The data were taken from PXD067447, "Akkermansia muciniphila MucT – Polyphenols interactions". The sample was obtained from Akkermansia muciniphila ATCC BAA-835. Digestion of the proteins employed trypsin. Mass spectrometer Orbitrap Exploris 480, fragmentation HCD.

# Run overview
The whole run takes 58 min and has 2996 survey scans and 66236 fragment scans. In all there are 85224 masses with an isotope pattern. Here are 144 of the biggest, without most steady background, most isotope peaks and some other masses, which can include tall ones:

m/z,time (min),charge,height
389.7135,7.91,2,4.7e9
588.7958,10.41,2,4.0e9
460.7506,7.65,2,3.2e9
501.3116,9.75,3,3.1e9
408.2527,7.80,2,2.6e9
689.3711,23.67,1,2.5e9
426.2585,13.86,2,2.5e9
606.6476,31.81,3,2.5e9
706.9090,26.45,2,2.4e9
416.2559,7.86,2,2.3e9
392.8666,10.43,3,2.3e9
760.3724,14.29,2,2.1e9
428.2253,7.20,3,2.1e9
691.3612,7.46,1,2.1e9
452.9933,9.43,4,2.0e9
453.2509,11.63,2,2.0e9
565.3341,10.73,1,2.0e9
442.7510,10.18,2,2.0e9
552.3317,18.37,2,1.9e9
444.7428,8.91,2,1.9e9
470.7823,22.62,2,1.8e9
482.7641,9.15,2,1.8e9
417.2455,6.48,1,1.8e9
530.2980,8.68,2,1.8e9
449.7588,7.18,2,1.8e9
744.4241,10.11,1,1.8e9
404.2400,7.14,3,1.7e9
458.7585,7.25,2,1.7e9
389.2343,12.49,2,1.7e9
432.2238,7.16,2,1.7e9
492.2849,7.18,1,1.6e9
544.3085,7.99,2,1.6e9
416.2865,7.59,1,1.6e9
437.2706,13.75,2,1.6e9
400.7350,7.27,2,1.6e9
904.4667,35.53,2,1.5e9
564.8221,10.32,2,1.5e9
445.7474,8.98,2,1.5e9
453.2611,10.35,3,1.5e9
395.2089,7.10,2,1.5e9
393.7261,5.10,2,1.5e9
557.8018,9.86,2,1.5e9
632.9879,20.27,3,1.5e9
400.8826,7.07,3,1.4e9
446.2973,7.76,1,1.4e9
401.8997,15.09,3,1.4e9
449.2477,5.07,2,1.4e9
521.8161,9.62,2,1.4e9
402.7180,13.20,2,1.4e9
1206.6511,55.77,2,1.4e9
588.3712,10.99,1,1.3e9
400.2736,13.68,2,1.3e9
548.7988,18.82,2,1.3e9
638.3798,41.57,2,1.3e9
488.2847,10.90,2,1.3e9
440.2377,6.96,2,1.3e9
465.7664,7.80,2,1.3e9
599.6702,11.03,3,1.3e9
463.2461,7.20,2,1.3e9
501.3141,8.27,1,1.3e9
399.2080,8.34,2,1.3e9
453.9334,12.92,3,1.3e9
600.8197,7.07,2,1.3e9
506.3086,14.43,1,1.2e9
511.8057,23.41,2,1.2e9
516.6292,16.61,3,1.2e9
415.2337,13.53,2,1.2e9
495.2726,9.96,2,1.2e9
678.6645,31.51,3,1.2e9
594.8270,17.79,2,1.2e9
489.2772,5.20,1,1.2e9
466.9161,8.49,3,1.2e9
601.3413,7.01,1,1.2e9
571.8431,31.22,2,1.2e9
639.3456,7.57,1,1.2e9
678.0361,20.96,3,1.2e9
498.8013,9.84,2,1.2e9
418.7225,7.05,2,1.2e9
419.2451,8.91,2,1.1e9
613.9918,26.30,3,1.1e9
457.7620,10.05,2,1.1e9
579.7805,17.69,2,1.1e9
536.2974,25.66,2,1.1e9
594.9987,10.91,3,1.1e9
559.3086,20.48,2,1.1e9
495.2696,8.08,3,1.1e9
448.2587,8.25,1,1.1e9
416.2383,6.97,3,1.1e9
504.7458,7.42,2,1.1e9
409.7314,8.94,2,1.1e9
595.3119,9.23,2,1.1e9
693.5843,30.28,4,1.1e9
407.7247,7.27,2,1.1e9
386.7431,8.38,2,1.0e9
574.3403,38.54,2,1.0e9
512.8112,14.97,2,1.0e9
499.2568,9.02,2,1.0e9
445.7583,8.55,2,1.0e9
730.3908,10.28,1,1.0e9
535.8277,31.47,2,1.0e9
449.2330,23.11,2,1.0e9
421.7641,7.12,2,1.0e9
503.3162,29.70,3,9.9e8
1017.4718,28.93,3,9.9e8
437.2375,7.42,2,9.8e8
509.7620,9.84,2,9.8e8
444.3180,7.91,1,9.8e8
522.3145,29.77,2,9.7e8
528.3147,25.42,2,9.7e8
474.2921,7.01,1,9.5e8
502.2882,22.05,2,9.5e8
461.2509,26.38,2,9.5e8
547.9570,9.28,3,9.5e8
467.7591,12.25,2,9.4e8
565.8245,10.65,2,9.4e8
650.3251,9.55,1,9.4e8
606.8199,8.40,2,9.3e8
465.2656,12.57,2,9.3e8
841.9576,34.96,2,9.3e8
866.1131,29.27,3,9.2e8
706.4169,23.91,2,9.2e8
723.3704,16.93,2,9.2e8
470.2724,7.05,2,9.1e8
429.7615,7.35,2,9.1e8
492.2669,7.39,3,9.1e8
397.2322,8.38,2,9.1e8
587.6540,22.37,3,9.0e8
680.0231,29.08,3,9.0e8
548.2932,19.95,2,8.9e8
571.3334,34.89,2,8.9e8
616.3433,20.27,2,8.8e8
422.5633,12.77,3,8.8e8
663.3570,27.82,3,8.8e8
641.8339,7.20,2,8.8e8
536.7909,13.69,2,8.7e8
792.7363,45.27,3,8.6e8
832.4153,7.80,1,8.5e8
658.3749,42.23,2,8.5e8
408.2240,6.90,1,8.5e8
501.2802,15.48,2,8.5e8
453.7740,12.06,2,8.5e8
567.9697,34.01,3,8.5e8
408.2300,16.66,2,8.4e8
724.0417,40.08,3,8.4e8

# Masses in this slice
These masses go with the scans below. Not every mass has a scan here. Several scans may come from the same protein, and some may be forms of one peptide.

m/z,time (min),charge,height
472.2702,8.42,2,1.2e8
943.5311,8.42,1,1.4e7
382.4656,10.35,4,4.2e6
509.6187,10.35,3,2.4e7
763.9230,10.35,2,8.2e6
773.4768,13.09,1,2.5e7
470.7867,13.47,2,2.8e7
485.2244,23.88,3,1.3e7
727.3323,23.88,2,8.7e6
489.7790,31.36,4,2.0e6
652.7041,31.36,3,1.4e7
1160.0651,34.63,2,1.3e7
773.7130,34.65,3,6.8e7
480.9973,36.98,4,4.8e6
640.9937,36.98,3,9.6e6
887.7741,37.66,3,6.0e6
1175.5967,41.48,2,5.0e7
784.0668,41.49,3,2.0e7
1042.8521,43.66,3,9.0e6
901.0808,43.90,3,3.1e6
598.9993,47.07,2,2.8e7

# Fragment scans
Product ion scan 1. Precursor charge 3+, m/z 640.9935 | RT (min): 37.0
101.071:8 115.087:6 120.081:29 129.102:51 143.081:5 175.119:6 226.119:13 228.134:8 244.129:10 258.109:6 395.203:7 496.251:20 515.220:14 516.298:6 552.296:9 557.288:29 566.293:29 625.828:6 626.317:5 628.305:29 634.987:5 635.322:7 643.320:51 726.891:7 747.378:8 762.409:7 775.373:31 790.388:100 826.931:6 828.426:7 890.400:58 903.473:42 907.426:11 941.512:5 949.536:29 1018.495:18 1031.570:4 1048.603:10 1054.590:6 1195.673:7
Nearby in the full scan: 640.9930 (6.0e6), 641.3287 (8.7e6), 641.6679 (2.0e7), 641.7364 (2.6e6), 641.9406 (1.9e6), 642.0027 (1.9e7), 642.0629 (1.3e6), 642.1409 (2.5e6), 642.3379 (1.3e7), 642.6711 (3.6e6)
Explained peaks:
- 175.119: y(1)+ +R
- 395.203: y(3)+ +GY
- 496.251: y(4)+ +T
- 643.320: y(5)+ +F
- 790.388: y(6)+ +F
- 903.473: y(7)+ +L
- 1031.570: y(8)+ +K
- 515.220: b(4)+
- 628.305: b(5)+ +I
- 775.373: b(6)+ +F
- 890.400: b(7)+ +D
- 1018.495: b(8)+ +K
- 566.293: b(9)++ +L
- 557.288: b(9)-H2O++
- 747.378: a(6)+
- 634.987: precursor-H2O+++
- 635.322: precursor-NH3+++
- 244.129: int DK
- 120.081: imm(F)
Shortlist:
  NRDEIFDKLFFTGYR: 0.99

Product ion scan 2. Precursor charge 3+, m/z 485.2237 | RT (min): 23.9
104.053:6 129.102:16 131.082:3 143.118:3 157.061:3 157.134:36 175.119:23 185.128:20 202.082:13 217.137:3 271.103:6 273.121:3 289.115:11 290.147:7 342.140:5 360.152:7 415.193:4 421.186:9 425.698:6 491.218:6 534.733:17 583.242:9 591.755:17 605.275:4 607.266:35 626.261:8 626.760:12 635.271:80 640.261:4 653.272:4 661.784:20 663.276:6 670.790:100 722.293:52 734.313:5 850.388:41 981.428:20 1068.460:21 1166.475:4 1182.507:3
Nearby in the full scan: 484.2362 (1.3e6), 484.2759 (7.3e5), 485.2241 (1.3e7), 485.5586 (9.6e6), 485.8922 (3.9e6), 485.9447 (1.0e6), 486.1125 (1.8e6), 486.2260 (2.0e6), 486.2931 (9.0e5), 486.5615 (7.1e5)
Explained peaks:
- 175.119: y(1)+ +R
- 290.147: y(2)+ +D
- 421.186: y(3)+ +M
- 607.266: y(4)+ +W
- 722.293: y(5)+ +D
- 850.388: y(6)+ +K
- 425.698: y(6)++
- 981.428: y(7)+ +M
- 491.218: y(7)++
- 1068.460: y(8)+ +S
- 534.733: y(8)++
- 1182.507: y(9)+ +N
- 591.755: y(9)++
- 635.271: y(10)++ +S
- 670.790: y(11)++ +A
- 185.128: b(2)+ +IA
- 273.121: y(2)-NH3+
- 583.242: y(9)-NH3++
- 626.261: y(10)-H2O++
- 626.760: y(10)-NH3++
- 661.784: y(11)-H2O++
- 415.193: b(8)-H2O++
- 157.134: a(2)+
- 202.082: int SN
- 271.103: int SNS-H2O
- 289.115: int SNS
- 360.152: int ASNS
- 104.053: imm(M)
Shortlist:
  IASNSMKDWMDR: 0.99

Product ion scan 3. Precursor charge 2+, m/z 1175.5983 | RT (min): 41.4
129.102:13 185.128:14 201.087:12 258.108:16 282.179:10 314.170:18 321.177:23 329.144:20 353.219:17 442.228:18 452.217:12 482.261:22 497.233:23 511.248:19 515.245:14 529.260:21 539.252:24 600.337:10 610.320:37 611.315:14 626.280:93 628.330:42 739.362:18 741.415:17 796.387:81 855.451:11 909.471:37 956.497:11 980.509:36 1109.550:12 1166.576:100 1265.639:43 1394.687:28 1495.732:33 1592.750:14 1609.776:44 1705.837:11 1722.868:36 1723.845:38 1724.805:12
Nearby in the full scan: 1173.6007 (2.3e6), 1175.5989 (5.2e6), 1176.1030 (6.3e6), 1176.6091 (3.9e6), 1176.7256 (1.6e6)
Explained peaks:
- 321.177: y(3)+ +SSK
- 452.217: y(4)+ +M
- 539.252: y(5)+ +S
- 626.280: y(6)+ +S
- 739.362: y(7)+ +I
- 796.387: y(8)+ +G
- 909.471: y(9)+ +L
- 980.509: y(10)+ +A
- 1109.550: y(11)+ +E
- 1166.576: y(12)+ +G
- 1265.639: y(13)+ +V
- 1394.687: y(14)+ +E
- 1495.732: y(15)+ +T
- 1609.776: y(16)+ +N
- 1722.868: y(17)+ +L
- 185.128: b(2)+ +IA
- 314.170: b(3)+ +E
- 442.228: b(4)+ +Q
- 529.260: b(5)+ +S
- 628.330: b(6)+ +V
- 741.415: b(7)+ +L
- 855.451: b(8)+ +N
- 956.497: b(9)+ +T
- 129.102: y(1)-H2O+
- 1592.750: y(16)-NH3+
- 1705.837: y(17)-NH3+
- 511.248: b(5)-H2O+
- 610.320: b(6)-H2O+
- 600.337: a(6)+
- 201.087: int AE
- 258.108: int EQ
- 329.144: int AEQ
Shortlist:
  IAEQSVLNTEVGEALGISSMSSK: 0.99

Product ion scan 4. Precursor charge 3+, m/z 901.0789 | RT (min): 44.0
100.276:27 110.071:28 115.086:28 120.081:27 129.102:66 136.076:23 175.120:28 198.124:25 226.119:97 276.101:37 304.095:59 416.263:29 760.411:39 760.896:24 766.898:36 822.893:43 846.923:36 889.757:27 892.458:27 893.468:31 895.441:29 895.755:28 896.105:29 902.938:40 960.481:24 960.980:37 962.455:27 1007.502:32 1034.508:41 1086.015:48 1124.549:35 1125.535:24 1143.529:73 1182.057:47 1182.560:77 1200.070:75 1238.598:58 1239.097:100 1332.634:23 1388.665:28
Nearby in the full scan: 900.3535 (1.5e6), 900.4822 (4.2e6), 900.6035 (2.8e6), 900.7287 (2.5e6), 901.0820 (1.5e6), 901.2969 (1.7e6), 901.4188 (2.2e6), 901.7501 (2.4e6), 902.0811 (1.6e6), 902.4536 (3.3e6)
Explained peaks:
- 175.120: y(1)+ +R
- 960.481: y(17)++
- 304.095: b(2)+ +C(pam)E
- 276.101: a(2)+
- 120.081: imm(F)
- 960.980: y(17)++ isotope
Shortlist:
  C(pam)ELDCFDLGDQANATRNMMTLIR: 0.40

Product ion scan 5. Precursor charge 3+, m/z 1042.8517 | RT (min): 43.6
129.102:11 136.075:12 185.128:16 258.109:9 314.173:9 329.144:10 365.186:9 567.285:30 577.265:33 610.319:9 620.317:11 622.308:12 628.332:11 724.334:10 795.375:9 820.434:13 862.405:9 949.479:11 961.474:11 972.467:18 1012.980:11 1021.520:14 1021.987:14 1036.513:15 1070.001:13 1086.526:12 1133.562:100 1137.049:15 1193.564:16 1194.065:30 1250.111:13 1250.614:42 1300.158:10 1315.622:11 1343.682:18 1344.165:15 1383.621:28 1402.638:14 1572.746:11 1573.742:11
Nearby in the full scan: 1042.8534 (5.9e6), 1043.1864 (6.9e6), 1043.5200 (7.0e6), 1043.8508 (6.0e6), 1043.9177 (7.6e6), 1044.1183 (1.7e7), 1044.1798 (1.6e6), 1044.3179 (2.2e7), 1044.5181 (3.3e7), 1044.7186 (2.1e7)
Relative to scan 3, the neutral mass is about 776.35 Da heavier. Recurring here: scan 3's b(2)+, b(3)+ and b(6)+. Moved by the same mass: that scan's y(5)+ to 1315.622 (y(12)+ here), y(6)+ to 1402.638 (y(13)+ here), y(8)+ to 1572.746 (y(15)+ here).
Explained peaks:
- 365.186: y(3)+ +SMK
- 577.265: y(5)+ +PD
- 724.334: y(6)+ +F
- 795.375: y(7)+ +A
- 1315.622: y(12)+
- 1402.638: y(13)+ +S
- 1572.746: y(15)+ +GI
- 1021.520: y(20)++
- 1193.564: y(23)++ +NTE
- 1250.111: y(24)++ +L
- 185.128: b(2)+ +IA
- 314.173: b(3)+ +E
- 628.332: b(6)+ +QSV
- 129.102: y(1)-H2O+
- 1012.980: y(20)-NH3++
- 610.319: b(6)-H2O+
- 258.109: int GEA
- 329.144: int AEQ
- 1194.065: y(23)++ isotope
- 1573.742: y(15)+ isotope
Shortlist:
  IAEQSVLNTEVGEALGISSMSSKAFPDSMK: 0.90

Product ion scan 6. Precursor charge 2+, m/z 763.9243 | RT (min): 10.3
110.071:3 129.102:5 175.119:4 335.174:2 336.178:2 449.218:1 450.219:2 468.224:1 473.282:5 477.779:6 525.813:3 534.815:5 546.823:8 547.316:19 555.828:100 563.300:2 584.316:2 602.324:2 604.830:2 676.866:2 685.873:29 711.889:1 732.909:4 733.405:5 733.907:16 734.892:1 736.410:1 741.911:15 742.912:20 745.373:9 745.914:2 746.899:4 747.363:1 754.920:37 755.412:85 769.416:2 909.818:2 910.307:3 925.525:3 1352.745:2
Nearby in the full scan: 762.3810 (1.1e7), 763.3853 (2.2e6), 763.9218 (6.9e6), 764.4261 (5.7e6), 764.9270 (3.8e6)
Explained peaks:
- 175.119: y(1)+ +R
- 473.282: y(4)+ +QGI
- 602.324: y(5)+ +E
- 555.828: y(9)++
- 769.416: b(7)+
- 925.525: b(8)+ +R
- 1352.745: b(12)+
- 676.866: b(12)++
- 584.316: y(5)-H2O+
- 546.823: y(9)-H2O++
- 547.316: y(9)-NH3++
- 604.830: y(10)-NH3++
- 754.920: precursor-H2O++
- 755.412: precursor-NH3++
Shortlist:
  TTVDPVRREQGIR: 0.90

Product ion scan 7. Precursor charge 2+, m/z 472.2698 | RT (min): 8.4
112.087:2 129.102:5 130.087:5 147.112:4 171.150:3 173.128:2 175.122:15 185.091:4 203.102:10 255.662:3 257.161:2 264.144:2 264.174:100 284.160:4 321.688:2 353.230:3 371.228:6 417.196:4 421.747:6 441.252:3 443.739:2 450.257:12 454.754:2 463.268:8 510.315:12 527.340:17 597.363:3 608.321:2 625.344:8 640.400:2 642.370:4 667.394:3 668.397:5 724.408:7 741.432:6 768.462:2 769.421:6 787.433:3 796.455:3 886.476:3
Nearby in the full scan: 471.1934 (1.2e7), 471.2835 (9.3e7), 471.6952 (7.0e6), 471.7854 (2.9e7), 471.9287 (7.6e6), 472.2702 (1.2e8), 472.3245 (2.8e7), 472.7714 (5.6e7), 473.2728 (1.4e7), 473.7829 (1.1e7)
Relative to scan 6, the neutral mass is about 583.31 Da lighter. Recurring here: scan 6's b(7)+ and y(1)+. Moved by the same mass, divided by the ion's charge: that scan's y(9)++ to 264.174 (y(4)++ here).
Explained peaks:
- 175.122: y(1)+ +R
- 527.340: y(4)+ +PVR
- 264.174: y(4)++
- 642.370: y(5)+ +D
- 321.688: y(5)++
- 741.432: y(6)+ +V
- 371.228: y(6)++
- 421.747: y(7)++ +T
- 203.102: b(2)+ +TT
- 417.196: b(4)+ +VD
- 769.421: b(7)+ +PVR
- 510.315: y(4)-NH3+
- 255.662: y(4)-NH3++
- 625.344: y(5)-NH3+
- 724.408: y(6)-NH3+
- 185.091: b(2)-H2O+
- 284.160: b(3)-H2O+
- 463.268: precursor-H2O++
- 353.230: int PVR
- 112.087: imm(R-NH3)
Shortlist:
  TTVDPVRR: 0.99

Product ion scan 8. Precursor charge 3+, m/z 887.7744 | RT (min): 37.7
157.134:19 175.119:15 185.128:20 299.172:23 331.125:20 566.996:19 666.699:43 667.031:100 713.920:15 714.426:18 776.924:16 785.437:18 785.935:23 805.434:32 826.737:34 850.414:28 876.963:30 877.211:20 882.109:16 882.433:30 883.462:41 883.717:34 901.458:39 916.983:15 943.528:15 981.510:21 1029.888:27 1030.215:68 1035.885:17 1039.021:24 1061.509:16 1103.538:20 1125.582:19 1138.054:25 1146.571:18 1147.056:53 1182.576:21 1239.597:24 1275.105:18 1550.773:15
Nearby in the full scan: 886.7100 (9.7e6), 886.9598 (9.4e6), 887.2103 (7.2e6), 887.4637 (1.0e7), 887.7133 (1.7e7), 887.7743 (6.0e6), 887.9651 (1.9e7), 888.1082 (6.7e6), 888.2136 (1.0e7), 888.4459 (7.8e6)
Explained peaks:
- 175.119: y(1)+ +R
- 785.437: y(13)++
- 185.128: b(2)+ +IA
- 299.172: b(3)+ +N
- 776.924: y(13)-NH3++
- 1138.054: y(19)-NH3++
- 157.134: a(2)+
- 785.935: y(13)++ isotope
Shortlist:
  IANASEDEFDEQGAAVLDRLRWR: 0.60

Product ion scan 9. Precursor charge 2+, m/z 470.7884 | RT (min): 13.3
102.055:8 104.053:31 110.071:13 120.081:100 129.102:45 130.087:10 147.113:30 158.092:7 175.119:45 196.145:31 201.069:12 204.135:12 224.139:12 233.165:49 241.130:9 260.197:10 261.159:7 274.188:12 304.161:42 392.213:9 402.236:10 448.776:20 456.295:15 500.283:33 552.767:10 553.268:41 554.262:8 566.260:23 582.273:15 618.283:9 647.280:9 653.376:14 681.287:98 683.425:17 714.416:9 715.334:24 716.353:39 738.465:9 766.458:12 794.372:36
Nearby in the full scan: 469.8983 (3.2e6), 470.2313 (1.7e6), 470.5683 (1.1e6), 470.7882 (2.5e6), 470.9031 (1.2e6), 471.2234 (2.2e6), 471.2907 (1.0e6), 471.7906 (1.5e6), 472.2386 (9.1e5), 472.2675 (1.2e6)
Explained peaks:
- 175.119: y(1)+ +R
- 456.295: y(4)+ +PAL
- 683.425: y(6)+ +NL
- 653.376: b(6)+
- 766.458: b(7)+ +L
- 158.092: y(1)-NH3+
- 241.130: b(2)-NH3+
- 738.465: a(7)+
Shortlist:
  TRNLPALR: 0.90

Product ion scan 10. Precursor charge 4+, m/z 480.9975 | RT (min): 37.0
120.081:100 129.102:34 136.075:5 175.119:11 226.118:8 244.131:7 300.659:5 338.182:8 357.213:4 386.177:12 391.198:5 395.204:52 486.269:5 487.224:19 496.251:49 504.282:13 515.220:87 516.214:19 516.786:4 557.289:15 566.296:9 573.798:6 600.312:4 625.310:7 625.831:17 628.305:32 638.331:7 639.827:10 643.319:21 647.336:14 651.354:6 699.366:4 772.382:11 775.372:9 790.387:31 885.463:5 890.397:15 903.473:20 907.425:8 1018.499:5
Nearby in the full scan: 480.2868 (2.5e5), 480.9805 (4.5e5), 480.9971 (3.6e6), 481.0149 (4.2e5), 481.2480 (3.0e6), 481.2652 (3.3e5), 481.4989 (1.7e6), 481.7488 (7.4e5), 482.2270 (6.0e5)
Same neutral mass as scan 1, in a different charge state and at about the same time. Recurring here: scan 1's b(8)+, b(9)++, y(1)+, y(3)+, y(4)+, y(5)+, y(6)+ and y(7)+.
Explained peaks:
- 175.119: y(1)+ +R
- 338.182: y(2)+ +Y
- 395.204: y(3)+ +G
- 496.251: y(4)+ +T
- 643.319: y(5)+ +F
- 790.387: y(6)+ +F
- 903.473: y(7)+ +L
- 573.798: y(9)++ +DK
- 647.336: y(10)++ +F
- 386.177: b(3)+ +NRD
- 515.220: b(4)+ +E
- 628.305: b(5)+ +I
- 775.372: b(6)+ +F
- 890.397: b(7)+ +D
- 1018.499: b(8)+ +K
- 566.296: b(9)++ +L
- 639.827: b(10)++ +F
- 625.310: y(5)-H2O+
- 772.382: y(6)-H2O+
- 885.463: y(7)-H2O+
- 638.331: y(10)-H2O++
- 557.289: b(9)-H2O++
- 487.224: a(4)+
- 600.312: a(5)+
- 244.131: int DK
- 357.213: int DKL
- 391.198: int FDK
- 504.282: int IFDK
- 120.081: imm(F)
- 136.075: imm(Y)
Shortlist:
  NRDEIFDKLFFTGYR: 0.99

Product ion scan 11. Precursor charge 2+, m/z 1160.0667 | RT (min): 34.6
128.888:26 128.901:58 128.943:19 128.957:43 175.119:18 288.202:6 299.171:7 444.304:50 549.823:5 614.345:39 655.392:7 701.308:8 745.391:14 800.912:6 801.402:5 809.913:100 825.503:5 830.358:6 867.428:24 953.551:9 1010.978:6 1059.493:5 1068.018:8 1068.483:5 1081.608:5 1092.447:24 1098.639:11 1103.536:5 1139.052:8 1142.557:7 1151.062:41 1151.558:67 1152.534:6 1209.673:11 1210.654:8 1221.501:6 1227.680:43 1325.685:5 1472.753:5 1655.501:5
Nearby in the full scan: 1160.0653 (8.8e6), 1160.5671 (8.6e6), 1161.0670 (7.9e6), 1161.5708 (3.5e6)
Explained peaks:
- 175.119: y(1)+ +R
- 288.202: y(2)+ +L
- 444.304: y(3)+ +R
- 1098.639: y(10)+
- 549.823: y(10)++
- 1227.680: y(11)+ +E
- 614.345: y(11)++
- 745.391: y(13)++ +FD
- 809.913: y(14)++ +E
- 867.428: y(15)++ +D
- 1010.978: y(18)++ +ASE
- 299.171: b(3)+ +IAN
- 701.308: b(7)+
- 830.358: b(8)+ +E
- 1092.447: b(10)+ +FD
- 1221.501: b(11)+ +E
- 655.392: y(5)-NH3+
- 953.551: y(9)-NH3+
- 1081.608: y(10)-NH3+
- 1209.673: y(11)-H2O+
- 1210.654: y(11)-NH3+
- 1325.685: y(12)-NH3+
- 1472.753: y(13)-NH3+
- 800.912: y(14)-H2O++
- 801.402: y(14)-NH3++
- 1059.493: y(19)-NH3++
- 1151.062: precursor-H2O++
- 1151.558: precursor-NH3++
Shortlist:
  IANASEDEFDEQGAAVLDRLR: 0.99

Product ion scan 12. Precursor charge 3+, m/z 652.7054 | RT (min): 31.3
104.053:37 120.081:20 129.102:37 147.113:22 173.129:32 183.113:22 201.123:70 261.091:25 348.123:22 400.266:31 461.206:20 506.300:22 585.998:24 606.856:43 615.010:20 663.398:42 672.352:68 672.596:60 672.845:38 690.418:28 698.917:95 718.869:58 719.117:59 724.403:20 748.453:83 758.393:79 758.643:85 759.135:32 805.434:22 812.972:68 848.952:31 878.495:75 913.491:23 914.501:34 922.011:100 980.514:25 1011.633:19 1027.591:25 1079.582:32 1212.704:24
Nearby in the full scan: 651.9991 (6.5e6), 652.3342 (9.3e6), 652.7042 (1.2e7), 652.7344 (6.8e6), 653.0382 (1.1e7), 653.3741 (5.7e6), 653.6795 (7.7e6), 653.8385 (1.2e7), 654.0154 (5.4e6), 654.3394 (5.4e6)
Explained peaks:
- 147.113: y(1)+ +K
- 690.418: y(7)+
- 914.501: y(9)+ +SH
- 1027.591: y(10)+ +I
- 1212.704: y(12)+ +GK
- 606.856: y(12)++
- 663.398: y(13)++ +L
- 698.917: y(14)++ +A
- 748.453: y(15)++ +V
- 812.972: y(16)++ +E
- 878.495: y(17)++ +M
- 585.998: y(17)+++
- 922.011: y(18)++ +S
- 615.010: y(18)+++
- 201.123: b(2)+ +IS
- 461.206: b(4)+ +ME
- 129.102: y(1)-H2O+
- 913.491: y(18)-NH3++
- 183.113: b(2)-H2O+
- 173.129: a(2)+
- 261.091: int ME
- 348.123: int SME
- 104.053: imm(M)
Shortlist:
  ISMEVALGKISHAISSGKK: 0.99

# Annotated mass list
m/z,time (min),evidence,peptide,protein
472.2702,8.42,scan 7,TTVDPVRR,Uncharacterized protein (B2UNK8)
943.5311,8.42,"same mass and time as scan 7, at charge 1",TTVDPVRR,Uncharacterized protein (B2UNK8)
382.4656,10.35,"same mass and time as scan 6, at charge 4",TTVDPVRREQGIR,Uncharacterized protein (B2UNK8)
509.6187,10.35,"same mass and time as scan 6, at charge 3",TTVDPVRREQGIR,Uncharacterized protein (B2UNK8)
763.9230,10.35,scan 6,TTVDPVRREQGIR,Uncharacterized protein (B2UNK8)
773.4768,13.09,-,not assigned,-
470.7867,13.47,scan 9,TRNLPALR,Uncharacterized protein (B2UNK8)
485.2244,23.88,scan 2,IASNSMKDWMDR,Uncharacterized protein (B2UNK8)
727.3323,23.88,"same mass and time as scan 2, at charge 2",IASNSMKDWMDR,Uncharacterized protein (B2UNK8)
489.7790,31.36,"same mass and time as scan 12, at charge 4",ISMEVALGKISHAISSGKK,Uncharacterized protein (B2UNK8)
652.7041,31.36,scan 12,ISMEVALGKISHAISSGKK,Uncharacterized protein (B2UNK8)
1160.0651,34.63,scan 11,IANASEDEFDEQGAAVLDRLR,Uncharacterized protein (B2UNK8)
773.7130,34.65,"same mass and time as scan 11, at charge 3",IANASEDEFDEQGAAVLDRLR,Uncharacterized protein (B2UNK8)
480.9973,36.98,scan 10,NRDEIFDKLFFTGYR,Uncharacterized protein (B2UNK8)
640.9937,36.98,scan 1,NRDEIFDKLFFTGYR,Uncharacterized protein (B2UNK8)
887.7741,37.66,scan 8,IANASEDEFDEQGAAVLDRLRWR (uncertain),"Uncharacterized protein (B2UNK8), if the peptide is right"
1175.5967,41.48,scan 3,IAEQSVLNTEVGEALGISSMSSK,Uncharacterized protein (B2UNK8)
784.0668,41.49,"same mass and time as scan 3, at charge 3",IAEQSVLNTEVGEALGISSMSSK,Uncharacterized protein (B2UNK8)
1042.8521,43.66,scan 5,IAEQSVLNTEVGEALGISSMSSKAFPDSMK,Uncharacterized protein (B2UNK8)
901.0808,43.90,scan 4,C(pam)ELDCFDLGDQANATRNMMTLIR (only a guess),"Uncharacterized protein (B2UNK8), if the peptide is right"
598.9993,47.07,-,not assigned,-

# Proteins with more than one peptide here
- Scans 1, 2, 3, 5, 6, 7, 9, 10, 11 and 12: 9 peptides of Uncharacterized protein (Amuc_1910, B2UNK8). These scans cover residues 96-107, 201-245, 247-254, 261-279, 286-306 and 332-344 of its 426 residues. Scans 4 and 8 may belong here too.